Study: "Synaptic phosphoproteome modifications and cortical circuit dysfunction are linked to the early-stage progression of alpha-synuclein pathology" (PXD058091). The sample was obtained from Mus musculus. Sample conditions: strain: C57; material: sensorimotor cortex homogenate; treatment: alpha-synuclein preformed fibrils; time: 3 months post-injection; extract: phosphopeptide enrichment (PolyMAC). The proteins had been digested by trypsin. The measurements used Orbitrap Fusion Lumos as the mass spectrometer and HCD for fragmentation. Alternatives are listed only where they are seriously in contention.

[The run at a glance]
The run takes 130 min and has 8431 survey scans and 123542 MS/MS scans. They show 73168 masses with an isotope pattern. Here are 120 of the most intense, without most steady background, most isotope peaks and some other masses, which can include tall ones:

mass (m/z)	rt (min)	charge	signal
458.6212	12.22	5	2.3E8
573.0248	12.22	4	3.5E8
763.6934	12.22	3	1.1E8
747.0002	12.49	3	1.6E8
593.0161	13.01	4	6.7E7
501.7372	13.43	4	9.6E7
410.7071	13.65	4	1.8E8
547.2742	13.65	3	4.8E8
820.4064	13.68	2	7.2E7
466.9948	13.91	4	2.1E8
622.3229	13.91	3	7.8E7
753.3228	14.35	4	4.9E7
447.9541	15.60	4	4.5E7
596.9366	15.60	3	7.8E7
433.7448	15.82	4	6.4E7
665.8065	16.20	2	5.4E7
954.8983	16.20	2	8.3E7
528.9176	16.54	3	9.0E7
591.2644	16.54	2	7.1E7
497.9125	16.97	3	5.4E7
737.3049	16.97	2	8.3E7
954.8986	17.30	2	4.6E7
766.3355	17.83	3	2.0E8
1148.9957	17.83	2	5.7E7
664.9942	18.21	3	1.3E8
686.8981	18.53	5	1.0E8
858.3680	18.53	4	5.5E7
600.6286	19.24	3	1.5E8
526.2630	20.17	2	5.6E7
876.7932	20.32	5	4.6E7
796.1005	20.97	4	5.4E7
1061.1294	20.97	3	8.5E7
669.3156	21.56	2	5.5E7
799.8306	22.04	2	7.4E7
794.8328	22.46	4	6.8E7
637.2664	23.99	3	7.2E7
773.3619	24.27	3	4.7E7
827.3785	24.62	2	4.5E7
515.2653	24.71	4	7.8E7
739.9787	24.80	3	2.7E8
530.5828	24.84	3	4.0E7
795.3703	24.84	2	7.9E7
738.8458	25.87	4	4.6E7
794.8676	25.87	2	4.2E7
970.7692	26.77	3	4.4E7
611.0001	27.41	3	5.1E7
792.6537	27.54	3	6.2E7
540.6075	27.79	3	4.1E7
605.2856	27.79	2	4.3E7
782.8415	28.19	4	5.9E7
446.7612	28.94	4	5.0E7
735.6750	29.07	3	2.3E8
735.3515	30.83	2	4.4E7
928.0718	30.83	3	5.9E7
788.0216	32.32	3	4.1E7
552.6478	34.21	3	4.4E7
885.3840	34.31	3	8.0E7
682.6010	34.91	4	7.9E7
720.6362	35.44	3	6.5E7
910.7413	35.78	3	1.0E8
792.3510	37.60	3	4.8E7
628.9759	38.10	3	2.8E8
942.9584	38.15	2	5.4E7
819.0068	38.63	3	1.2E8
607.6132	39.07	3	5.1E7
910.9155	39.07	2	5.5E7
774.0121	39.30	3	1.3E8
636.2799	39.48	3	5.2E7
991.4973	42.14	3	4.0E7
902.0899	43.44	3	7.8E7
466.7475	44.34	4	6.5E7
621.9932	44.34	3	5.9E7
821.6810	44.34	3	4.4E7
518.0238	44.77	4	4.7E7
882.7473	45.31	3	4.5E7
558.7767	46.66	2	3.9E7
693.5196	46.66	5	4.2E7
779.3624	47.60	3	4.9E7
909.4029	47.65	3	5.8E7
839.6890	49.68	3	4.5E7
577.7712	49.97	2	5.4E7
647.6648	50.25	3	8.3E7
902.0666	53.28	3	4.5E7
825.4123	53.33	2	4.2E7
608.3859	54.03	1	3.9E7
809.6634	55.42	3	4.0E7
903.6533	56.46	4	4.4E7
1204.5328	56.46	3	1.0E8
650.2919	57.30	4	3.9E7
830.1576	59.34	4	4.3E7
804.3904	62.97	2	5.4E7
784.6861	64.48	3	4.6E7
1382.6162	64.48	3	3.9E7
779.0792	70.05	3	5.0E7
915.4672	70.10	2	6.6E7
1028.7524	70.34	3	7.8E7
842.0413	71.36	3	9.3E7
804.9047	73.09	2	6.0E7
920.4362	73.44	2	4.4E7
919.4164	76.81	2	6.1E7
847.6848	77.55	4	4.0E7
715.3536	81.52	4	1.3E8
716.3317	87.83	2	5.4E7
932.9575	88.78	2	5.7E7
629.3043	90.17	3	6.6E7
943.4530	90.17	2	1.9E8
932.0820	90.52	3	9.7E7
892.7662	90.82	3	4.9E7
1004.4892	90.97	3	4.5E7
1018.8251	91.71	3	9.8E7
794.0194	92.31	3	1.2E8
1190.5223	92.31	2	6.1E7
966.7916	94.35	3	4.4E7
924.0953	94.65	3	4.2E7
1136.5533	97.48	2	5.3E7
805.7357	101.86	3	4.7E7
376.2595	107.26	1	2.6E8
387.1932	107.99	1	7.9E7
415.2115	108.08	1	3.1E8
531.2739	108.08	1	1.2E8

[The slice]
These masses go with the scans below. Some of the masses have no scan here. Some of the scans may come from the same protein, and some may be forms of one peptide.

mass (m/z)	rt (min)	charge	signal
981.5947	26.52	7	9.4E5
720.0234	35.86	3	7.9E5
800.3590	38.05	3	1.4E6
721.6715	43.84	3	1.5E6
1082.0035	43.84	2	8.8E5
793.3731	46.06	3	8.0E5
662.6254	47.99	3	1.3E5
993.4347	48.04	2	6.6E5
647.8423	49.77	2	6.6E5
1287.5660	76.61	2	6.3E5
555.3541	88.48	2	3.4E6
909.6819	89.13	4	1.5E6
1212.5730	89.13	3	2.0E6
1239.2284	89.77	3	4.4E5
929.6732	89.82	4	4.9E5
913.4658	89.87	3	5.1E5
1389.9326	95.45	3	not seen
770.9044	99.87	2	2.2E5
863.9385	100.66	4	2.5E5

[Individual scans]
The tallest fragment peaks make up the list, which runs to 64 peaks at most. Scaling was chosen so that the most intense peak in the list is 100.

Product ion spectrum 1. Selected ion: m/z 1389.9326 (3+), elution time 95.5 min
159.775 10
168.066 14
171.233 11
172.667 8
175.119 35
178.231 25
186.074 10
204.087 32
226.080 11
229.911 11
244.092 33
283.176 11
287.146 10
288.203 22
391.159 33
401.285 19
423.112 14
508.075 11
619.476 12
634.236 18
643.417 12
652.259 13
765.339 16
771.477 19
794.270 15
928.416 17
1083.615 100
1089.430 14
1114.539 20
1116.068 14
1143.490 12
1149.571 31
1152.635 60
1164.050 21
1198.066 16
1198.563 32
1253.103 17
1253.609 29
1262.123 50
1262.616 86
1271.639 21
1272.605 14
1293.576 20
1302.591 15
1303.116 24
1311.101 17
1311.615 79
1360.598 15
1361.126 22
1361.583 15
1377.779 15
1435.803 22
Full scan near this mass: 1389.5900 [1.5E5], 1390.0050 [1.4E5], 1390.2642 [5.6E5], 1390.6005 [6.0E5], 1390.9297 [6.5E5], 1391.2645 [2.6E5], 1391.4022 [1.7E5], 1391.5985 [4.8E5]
Interpreted peaks: 175.12 y1, 244.09 b3-H2O, 283.18 int GPK, 288.20 y2, 391.16 b4-H2O, 401.29 y3, 634.24 b6-H2O, 643.42 y5, 652.26 b6, 765.34 b7, 771.48 y6, 928.42 b8, 1083.62 y9, 1152.64 y10-H3PO4, 1198.07 y21-H3PO4(2+), 1198.56 y21-H3PO4(2+) 13C, 1302.59 y22-H2O(2+), 1311.10 y23-H3PO4(2+), 1377.78 y12-H3PO4
Leading candidate: SSSFQDLYC[Carbamidomethyl]MMVPES[Phospho]PTSDYTEGPKS[Phospho]PSQQEILLR
Confidence in the match: 0.50
Next best: SSSFQDLYC[Carbamidomethyl]MMVPESPTS[Phospho]DYTEGPKS[Phospho]PSQQEILLR 0.15; SSSFQDLYC[Carbamidomethyl]MMVPESPTSDYT[Phospho]EGPKS[Phospho]PSQQEILLR 0.10; SSSFQDLYC[Carbamidomethyl]MMVPESPTSDY[Phospho]TEGPKS[Phospho]PSQQEILLR 0.05
These differ only in where the modification sits.

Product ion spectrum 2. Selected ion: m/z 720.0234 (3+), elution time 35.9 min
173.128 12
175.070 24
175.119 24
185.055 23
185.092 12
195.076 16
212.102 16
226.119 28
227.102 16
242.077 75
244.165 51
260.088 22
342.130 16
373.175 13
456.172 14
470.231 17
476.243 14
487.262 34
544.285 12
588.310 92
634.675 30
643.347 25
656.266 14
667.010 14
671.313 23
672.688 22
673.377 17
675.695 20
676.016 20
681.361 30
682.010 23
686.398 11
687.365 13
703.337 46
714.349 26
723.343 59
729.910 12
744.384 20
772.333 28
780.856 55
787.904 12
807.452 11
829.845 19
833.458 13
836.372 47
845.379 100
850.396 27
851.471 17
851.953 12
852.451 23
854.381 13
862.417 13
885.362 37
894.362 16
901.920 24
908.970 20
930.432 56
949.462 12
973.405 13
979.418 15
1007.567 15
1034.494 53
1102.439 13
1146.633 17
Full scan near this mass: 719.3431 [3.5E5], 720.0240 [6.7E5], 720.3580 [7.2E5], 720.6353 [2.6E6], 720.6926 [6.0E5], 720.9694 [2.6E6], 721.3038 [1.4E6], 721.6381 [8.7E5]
Interpreted peaks: 195.08 b2-NH3, 212.10 b2, 244.17 y2, 342.13 int PED, 373.18 int EDK, 456.17 b4, 682.01 y18(3+), 687.37 parent-H3PO4(3+), 714.35 parent-NH3(3+), 744.38 y13(2+), 787.90 y14(2+), 851.47 y8-H3PO4, 851.95 y15(2+), 852.45 y15(2+) 13C, 862.42 y7, 908.97 b17-H3PO4(2+)
Leading candidate: NPEDKSPQLSLSPRPTS[Phospho]PK
Confidence in the match: 0.85

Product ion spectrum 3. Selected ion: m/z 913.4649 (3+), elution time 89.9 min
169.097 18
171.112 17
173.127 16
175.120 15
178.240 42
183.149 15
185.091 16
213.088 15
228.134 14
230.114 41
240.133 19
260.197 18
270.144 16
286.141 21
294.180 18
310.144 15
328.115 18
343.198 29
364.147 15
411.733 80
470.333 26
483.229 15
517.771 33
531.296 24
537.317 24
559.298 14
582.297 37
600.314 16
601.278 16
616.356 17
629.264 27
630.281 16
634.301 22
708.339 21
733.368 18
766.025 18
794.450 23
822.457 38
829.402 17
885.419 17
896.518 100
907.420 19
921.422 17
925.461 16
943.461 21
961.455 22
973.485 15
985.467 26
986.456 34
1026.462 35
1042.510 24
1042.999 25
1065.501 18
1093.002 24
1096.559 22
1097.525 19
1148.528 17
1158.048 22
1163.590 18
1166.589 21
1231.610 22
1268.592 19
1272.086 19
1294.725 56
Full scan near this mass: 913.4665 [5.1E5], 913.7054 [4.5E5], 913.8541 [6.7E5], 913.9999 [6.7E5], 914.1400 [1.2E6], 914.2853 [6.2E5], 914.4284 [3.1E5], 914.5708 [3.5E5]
Interpreted peaks: 213.09 b2-NH3, 230.11 b2, 260.20 y2, 286.14 int PTS, 294.18 int PPV, 343.20 b3, 470.33 y4, 582.30 b5-H2O, 600.31 b5, 794.45 y15(2+), 896.52 y8, 1096.56 y21-H2O(2+), 1294.73 y12
Leading candidate: TQLWASEPGT[Phospho]PPVPTSLPSQNPILK
Confidence in the match: 0.70
Next best: TQLWAS[Phospho]EPGTPPVPTSLPSQNPILK 0.15
These differ only in where the modification sits.

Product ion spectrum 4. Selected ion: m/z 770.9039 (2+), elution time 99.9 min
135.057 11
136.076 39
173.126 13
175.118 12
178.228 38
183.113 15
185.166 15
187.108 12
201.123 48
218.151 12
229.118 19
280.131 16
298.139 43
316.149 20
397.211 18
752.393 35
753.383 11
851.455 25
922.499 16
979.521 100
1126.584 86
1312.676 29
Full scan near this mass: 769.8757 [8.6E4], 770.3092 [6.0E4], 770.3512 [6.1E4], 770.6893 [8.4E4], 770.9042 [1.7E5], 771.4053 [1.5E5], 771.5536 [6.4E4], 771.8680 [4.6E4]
Interpreted peaks: 175.12 y1, 187.11 int VS, 201.12 a2, 229.12 b2, 298.14 b3-H2O, 316.15 b3, 397.21 b4-H2O, 752.39 y6, 851.46 y7, 922.50 y8, 979.52 y9, 1126.58 y10, 1312.68 y12
Leading candidate: EVSVFGAVSELFTR
Confidence in the match: 0.99

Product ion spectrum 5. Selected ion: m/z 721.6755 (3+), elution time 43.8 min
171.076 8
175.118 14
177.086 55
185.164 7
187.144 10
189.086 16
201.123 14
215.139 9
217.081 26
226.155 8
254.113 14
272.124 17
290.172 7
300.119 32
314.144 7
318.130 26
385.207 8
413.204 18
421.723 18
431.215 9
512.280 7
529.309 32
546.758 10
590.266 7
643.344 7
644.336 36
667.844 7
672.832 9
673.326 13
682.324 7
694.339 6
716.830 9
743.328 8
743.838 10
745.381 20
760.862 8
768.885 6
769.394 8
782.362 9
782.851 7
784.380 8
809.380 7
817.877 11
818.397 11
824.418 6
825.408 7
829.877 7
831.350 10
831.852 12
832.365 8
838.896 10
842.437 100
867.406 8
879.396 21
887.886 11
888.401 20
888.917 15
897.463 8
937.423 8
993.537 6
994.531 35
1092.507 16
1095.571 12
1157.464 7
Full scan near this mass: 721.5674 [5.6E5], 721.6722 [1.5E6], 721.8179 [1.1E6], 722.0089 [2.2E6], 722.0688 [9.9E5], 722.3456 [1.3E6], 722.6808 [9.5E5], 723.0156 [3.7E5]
Interpreted peaks: 171.08 b2-H2O, 177.09 y2, 189.09 b2, 272.12 b3-H2O, 290.17 y3, 682.32 b7, 782.36 b16-H3PO4(2+), 829.88 y16-NH3(2+), 831.35 b16(2+), 831.85 b16(2+) 13C, 838.90 b17-H3PO4(2+), 842.44 y8-H2O, 879.40 b10-H3PO4, 887.89 b17(2+), 888.92 y17(2+), 937.42 b18(2+), 1157.46 b12-H2O
Leading candidate: TSTPTGHGAS[Phospho]PTKQDDLVISA
Confidence in the match: 0.85

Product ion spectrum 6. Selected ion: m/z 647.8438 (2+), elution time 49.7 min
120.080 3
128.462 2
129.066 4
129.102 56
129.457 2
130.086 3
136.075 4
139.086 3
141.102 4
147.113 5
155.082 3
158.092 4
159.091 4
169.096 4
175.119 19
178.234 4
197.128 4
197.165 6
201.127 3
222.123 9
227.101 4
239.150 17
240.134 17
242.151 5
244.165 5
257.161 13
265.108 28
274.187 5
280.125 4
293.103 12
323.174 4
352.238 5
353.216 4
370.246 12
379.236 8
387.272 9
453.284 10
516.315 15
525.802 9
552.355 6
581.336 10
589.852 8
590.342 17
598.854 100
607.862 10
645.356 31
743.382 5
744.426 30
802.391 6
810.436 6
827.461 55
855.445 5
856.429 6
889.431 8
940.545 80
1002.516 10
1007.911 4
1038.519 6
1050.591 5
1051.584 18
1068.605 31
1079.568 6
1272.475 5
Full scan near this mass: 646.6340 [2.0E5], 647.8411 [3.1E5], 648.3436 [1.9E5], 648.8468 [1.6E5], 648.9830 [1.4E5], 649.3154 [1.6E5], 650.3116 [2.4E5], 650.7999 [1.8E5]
Interpreted peaks: 158.09 y1-NH3, 175.12 y1, 239.15 b2-H2O, 240.13 b2-NH3, 242.15 int QI, 257.16 b2, 274.19 y2, 352.24 b3-H2O, 353.22 b3-NH3, 370.25 b3, 387.27 y3, 453.28 b4-H3PO4, 516.32 y4, 552.36 b5-H3PO4, 598.85 parent-H3PO4(2+), 645.36 y5, 744.43 y6, 810.44 b7-H3PO4, 827.46 y7-H3PO4, 940.55 y8-H3PO4, 1038.52 y8, 1068.61 y9-H3PO4
Leading candidate: KQIT[Phospho]VEELVR
Confidence in the match: 0.99

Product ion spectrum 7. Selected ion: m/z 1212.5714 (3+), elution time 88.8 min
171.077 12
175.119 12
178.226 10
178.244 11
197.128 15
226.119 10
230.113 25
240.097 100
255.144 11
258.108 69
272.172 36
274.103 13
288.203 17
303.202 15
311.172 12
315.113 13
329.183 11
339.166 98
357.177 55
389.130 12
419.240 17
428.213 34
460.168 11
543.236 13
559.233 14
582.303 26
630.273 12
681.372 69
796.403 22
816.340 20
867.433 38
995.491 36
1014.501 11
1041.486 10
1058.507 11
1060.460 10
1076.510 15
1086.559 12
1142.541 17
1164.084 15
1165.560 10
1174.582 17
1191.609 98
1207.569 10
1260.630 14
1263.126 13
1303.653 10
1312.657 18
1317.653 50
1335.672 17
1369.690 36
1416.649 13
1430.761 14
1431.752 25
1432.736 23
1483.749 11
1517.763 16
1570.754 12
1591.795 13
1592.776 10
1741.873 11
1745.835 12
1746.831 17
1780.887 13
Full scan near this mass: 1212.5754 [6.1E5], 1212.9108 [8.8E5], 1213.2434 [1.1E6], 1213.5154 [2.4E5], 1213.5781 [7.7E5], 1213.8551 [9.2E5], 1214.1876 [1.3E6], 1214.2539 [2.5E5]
Interpreted peaks: 171.08 b2, 175.12 y1, 197.13 int PV, 230.11 a3, 240.10 b3-H2O, 255.14 y2-NH3, 258.11 b3, 272.17 y2, 274.10 int ADS, 329.18 a4, 339.17 b4-H2O, 357.18 b4, 389.13 int ADSD, 419.24 y3, 428.21 b5, 543.24 b6, 582.30 y4, 630.27 b7, 681.37 y5, 796.40 y6, 816.34 b9, 867.43 y7, 995.49 y8, 1174.58 y10-NH3, 1191.61 y10, 1260.63 y11-H3PO4, 1317.65 y12-H3PO4, 1517.76 y14-H3PO4
Leading candidate: [Acetyl]-AGSVADSDAVVKLDDGHLNNSLGS[Phospho]PVQADVYFPR
Confidence in the match: 0.95

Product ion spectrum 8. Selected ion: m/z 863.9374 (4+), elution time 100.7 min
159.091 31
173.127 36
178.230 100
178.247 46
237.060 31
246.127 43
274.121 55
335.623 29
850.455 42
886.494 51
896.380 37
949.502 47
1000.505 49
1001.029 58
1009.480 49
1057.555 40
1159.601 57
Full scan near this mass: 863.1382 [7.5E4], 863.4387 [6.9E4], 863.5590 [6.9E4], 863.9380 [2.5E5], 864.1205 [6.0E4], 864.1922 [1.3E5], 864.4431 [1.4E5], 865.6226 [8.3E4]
Interpreted peaks: 850.46 y15(2+), 886.49 y7, 1000.51 y18(2+), 1009.48 b9, 1159.60 y10
Leading candidate: LDTNTSTYLMSLLANDTLNIVASDHRPFTTK
Confidence in the match: 0.60

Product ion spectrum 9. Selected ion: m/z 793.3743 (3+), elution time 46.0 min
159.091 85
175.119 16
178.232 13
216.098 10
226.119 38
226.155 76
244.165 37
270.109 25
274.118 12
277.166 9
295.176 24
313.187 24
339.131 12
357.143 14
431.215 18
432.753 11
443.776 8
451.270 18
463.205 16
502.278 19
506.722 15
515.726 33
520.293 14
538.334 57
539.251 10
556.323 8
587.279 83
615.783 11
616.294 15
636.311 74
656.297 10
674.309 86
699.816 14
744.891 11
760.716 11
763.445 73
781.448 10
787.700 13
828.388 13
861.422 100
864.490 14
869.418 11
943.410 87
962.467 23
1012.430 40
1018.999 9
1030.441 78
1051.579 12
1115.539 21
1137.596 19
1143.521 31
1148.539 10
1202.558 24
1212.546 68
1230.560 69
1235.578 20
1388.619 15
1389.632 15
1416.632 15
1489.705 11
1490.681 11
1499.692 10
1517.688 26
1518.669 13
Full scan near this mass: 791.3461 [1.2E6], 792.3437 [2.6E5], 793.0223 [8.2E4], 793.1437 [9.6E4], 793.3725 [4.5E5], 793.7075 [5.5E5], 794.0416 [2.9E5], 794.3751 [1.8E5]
Interpreted peaks: 159.09 imm(W), 226.12 int PQ, 226.16 y2-H2O, 244.17 y2, 270.11 int PGD, 274.12 int SW, 313.19 y3-H3PO4, 431.22 y7(2+), 432.75 y8-H3PO4(2+), 463.21 b9-H2O(2+), 506.72 b10-H2O(2+), 515.73 b10(2+), 538.33 y5-H3PO4, 539.25 y4, 587.28 b5, 615.78 b12(2+), 636.31 y5, 656.30 b6-H2O, 674.31 b6, 699.82 b13-H2O(2+), 760.72 parent-H3PO4(3+), 763.45 y7-H3PO4, 787.70 parent-NH3(3+), 828.39 b8, 861.42 y7, 864.49 y8-H3PO4, 943.41 b9, 962.47 y8, 1012.43 b10-H2O, 1030.44 b10, 1137.60 y10-H3PO4, 1143.52 b11, 1148.54 y9, 1202.56 a12, 1212.55 b12-H2O, 1230.56 b12, 1235.58 y10, 1416.63 b13, 1517.69 b14
Leading candidate: RSEVDSPGDSLSWTPQPKS[Phospho]PK
Confidence in the match: 0.99

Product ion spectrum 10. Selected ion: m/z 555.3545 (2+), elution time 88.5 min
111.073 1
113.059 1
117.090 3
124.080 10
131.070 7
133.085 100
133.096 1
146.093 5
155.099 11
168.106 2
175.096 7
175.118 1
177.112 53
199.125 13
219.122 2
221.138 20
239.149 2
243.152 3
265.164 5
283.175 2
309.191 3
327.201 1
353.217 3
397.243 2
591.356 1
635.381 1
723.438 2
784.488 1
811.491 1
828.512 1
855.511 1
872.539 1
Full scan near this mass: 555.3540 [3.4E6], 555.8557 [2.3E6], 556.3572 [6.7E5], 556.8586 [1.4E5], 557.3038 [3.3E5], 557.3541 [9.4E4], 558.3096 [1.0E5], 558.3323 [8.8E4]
Interpreted peaks: -
Leading candidate: no peptide assigned

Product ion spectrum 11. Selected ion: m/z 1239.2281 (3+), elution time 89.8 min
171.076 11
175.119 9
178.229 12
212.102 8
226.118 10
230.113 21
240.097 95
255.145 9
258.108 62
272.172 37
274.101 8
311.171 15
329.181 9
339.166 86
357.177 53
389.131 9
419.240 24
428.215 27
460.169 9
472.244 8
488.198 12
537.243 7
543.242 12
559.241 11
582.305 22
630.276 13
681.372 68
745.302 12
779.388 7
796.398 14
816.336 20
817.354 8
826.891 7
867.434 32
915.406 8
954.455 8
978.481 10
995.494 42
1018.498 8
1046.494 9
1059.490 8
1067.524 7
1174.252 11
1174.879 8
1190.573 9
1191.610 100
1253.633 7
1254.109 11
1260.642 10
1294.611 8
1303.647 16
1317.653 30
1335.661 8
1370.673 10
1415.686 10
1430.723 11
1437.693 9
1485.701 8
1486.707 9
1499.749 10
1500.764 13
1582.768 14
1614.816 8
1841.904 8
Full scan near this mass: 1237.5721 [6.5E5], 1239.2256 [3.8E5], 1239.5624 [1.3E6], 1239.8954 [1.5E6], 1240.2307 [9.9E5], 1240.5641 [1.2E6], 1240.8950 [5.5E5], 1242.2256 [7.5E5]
Relative to scan 7, the neutral mass is about 79.97 Da heavier. Shared peaks include scan 7's y2, y3, y4, y5, y6, y7, y8 and y10.
Interpreted peaks: 171.08 b2, 175.12 y1, 230.11 a3, 240.10 b3-H2O, 255.15 y2-NH3, 258.11 b3, 272.17 y2, 274.10 int ADS, 329.18 a4, 339.17 b4-H2O, 357.18 b4, 389.13 int ADSD, 419.24 y3, 428.22 b5, 543.24 b6, 582.31 y4, 630.28 b7, 681.37 y5, 745.30 b8, 796.40 y6, 816.34 b9, 867.43 y7, 915.41 b10, 995.49 y8, 1191.61 y10, 1260.64 y11-H3PO4, 1317.65 y12-H3PO4, 1370.67 b14, 1485.70 b15, 1486.71 b15 13C
Leading candidate: [Acetyl]-AGSVADSDAVVKLDDGHLNNS[Phospho]LGS[Phospho]PVQADVYFPR
Confidence in the match: 0.99

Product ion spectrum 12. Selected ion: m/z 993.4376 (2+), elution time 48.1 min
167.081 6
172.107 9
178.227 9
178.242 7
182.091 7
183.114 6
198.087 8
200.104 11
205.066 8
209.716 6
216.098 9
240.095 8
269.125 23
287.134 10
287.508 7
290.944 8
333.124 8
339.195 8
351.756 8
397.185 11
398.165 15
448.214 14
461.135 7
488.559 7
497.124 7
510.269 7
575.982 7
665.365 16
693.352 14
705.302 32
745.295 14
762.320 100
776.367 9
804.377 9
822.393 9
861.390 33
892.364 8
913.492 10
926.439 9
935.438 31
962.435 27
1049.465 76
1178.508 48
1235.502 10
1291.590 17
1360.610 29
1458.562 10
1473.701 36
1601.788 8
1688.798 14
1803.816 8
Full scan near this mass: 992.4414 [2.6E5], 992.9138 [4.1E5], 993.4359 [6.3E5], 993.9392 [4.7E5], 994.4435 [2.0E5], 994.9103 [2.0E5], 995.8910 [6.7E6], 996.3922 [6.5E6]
Interpreted peaks: 172.11 a2, 182.09 b2-H2O, 198.09 int SQ-H2O, 200.10 b2, 216.10 int SQ, 269.13 b3-H2O, 287.13 b3, 397.19 b4-H2O, 398.17 b4-NH3, 448.21 y4, 510.27 b5-H2O, 705.30 y6, 745.30 y7-NH3, 762.32 y7, 861.39 y8, 962.44 y9, 1049.47 y10, 1178.51 y11, 1291.59 y12, 1360.61 b13-H2O, 1473.70 y14-H3PO4, 1688.80 y16-H3PO4
Leading candidate: QASQLS[Phospho]LESTVGPC[Carbamidomethyl]GERS
Confidence in the match: 0.99

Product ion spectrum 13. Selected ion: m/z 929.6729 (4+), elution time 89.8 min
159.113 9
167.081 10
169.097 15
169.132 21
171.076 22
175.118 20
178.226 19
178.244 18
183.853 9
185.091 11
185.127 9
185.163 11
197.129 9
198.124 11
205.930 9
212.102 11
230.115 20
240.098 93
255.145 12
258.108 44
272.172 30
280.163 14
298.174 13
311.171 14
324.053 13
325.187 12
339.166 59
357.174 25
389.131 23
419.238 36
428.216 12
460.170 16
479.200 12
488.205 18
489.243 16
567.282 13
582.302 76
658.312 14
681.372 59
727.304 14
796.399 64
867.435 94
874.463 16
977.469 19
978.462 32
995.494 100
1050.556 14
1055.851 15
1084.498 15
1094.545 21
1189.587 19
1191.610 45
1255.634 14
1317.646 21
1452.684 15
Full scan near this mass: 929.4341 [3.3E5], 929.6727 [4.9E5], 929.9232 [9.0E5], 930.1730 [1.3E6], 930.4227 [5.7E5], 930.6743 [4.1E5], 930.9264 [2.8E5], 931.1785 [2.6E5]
Interpreted peaks: 169.13 int PV-CO, 171.08 b2, 175.12 y1, 197.13 int PV, 230.12 a3, 240.10 b3-H2O, 255.15 y2-NH3, 258.11 b3, 272.17 y2, 325.19 int PVQ, 339.17 b4-H2O, 357.17 b4, 419.24 y3, 428.22 b5, 489.24 y8-H2O(2+), 582.30 y4, 681.37 y5, 796.40 y6, 867.44 y7, 977.47 y8-H2O, 978.46 y8-NH3, 995.49 y8, 1094.55 y9, 1191.61 y10, 1317.65 y12-H3PO4
Leading candidate: [Acetyl]-AGSVADS[Phospho]DAVVKLDDGHLNNSLGS[Phospho]PVQADVYFPR
Confidence in the match: 0.45
Next best: [Acetyl]-AGSVADSDAVVKLDDGHLNNS[Phospho]LGS[Phospho]PVQADVYFPR 0.40
These differ only in where the modification sits.

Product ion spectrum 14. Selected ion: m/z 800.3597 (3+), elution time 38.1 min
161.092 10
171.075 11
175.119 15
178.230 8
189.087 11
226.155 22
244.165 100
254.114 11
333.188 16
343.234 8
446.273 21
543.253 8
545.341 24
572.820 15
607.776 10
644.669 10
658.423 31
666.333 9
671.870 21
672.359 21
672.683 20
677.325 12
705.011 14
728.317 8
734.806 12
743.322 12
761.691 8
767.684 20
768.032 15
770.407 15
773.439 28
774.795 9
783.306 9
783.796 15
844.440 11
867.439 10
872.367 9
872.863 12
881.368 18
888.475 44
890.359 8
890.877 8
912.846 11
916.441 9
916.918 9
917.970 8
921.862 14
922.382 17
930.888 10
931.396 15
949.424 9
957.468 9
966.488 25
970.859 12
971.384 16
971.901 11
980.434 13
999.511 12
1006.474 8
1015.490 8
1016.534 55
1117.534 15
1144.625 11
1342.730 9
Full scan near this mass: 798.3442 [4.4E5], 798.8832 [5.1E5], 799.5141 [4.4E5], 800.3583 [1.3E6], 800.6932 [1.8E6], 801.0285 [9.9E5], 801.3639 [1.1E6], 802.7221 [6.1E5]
Interpreted peaks: 161.09 a2, 171.08 b2-H2O, 175.12 y1, 189.09 b2, 333.19 y3, 446.27 y4, 545.34 y5, 572.82 y10(2+), 658.42 y6, 671.87 y12(2+), 677.33 y19(3+), 770.41 y15-H3PO4(2+), 867.44 y17-H3PO4(2+), 888.48 y8, 916.44 y17(2+), 917.97 y18-H3PO4(2+), 966.49 y19-H3PO4(2+), 999.51 y9-NH3, 1006.47 y19-H2O(2+), 1015.49 y19(2+), 1016.53 y9, 1144.63 y10, 1342.73 y12
Leading candidate: TST[Phospho]PTGHGAS[Phospho]PTKQDDLVISAR
Confidence in the match: 0.85
Next best: TS[Phospho]TPTGHGAS[Phospho]PTKQDDLVISAR 0.05
These differ only in where the modification sits.

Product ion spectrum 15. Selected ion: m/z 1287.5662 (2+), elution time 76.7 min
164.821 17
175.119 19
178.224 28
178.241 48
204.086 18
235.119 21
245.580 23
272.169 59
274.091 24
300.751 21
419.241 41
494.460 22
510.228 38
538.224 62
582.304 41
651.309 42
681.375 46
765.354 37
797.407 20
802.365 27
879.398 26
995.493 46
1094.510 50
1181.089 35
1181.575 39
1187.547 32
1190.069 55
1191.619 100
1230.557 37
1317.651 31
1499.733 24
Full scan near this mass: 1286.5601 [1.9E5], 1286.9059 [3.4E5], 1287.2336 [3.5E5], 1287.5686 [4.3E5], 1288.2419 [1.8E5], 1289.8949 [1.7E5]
Relative to scan 7, this peptide measures about 1061.57 Da lighter. Recurring here: that scan's y1, y2, y3, y4, y5, y8 and y10.
Interpreted peaks: 175.12 y1, 272.17 y2, 419.24 y3, 510.23 a5, 538.22 b5, 582.30 y4, 651.31 b6, 681.38 y5, 765.35 b7, 879.40 b8, 995.49 y8, 1191.62 y10, 1317.65 y12-H3PO4
Leading candidate: LDDGHLNNS[Phospho]LGS[Phospho]PVQADVYFPR
Confidence in the match: 0.90

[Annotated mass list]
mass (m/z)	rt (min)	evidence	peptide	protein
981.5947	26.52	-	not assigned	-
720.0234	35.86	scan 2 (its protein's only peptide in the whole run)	NPEDKSPQLSLSPRPTS[Phospho]PK	Wiz (rests on one peptide)
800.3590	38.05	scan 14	TST[Phospho]PTGHGAS[Phospho]PTKQDDLVISAR (site uncertain)	Dagla
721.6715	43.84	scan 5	TSTPTGHGAS[Phospho]PTKQDDLVISA	Dagla
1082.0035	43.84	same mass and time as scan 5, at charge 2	TSTPTGHGAS[Phospho]PTKQDDLVISA	Dagla
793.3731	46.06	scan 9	RSEVDSPGDSLSWTPQPKS[Phospho]PK	Kiaa1671
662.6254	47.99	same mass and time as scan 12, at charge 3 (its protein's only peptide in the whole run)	QASQLS[Phospho]LESTVGPC[Carbamidomethyl]GERS	Rims4 (rests on one peptide)
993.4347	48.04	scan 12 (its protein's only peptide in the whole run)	QASQLS[Phospho]LESTVGPC[Carbamidomethyl]GERS	Rims4 (rests on one peptide)
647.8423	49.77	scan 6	KQIT[Phospho]VEELVR	Plec
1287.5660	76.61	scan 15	LDDGHLNNS[Phospho]LGS[Phospho]PVQADVYFPR	Lgalsl
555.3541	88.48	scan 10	not assigned	-
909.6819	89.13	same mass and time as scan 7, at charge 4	[Acetyl]-AGSVADSDAVVKLDDGHLNNSLGS[Phospho]PVQADVYFPR	Lgalsl
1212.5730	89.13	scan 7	[Acetyl]-AGSVADSDAVVKLDDGHLNNSLGS[Phospho]PVQADVYFPR	Lgalsl
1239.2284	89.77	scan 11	[Acetyl]-AGSVADSDAVVKLDDGHLNNS[Phospho]LGS[Phospho]PVQADVYFPR	Lgalsl
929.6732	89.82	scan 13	[Acetyl]-AGSVADS[Phospho]DAVVKLDDGHLNNSLGS[Phospho]PVQADVYFPR (site uncertain)	Lgalsl
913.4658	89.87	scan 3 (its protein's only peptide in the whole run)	TQLWASEPGT[Phospho]PPVPTSLPSQNPILK (site uncertain)	Srrt (rests on one peptide)
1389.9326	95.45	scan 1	SSSFQDLYC[Carbamidomethyl]MMVPES[Phospho]PTSDYTEGPKS[Phospho]PSQQEILLR (uncertain)	Dagla, if the peptide is right
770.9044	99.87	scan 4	EVSVFGAVSELFTR	Hmgcl
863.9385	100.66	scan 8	LDTNTSTYLMSLLANDTLNIVASDHRPFTTK (uncertain)	Dpysl5, if the peptide is right

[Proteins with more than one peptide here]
- Scans 5 and 14: 2 peptides of Diacylglycerol lipase-alpha (Dagla, Q6WQJ1). These scans cover residues 1023-1044 of its 1044 residues. Scan 1 may belong here too.
- Scans 7, 11, 13 and 15: 2 peptides of Galectin-related protein (Lgalsl, Q8VED9). These scans cover residues 2-35 of its 172 residues.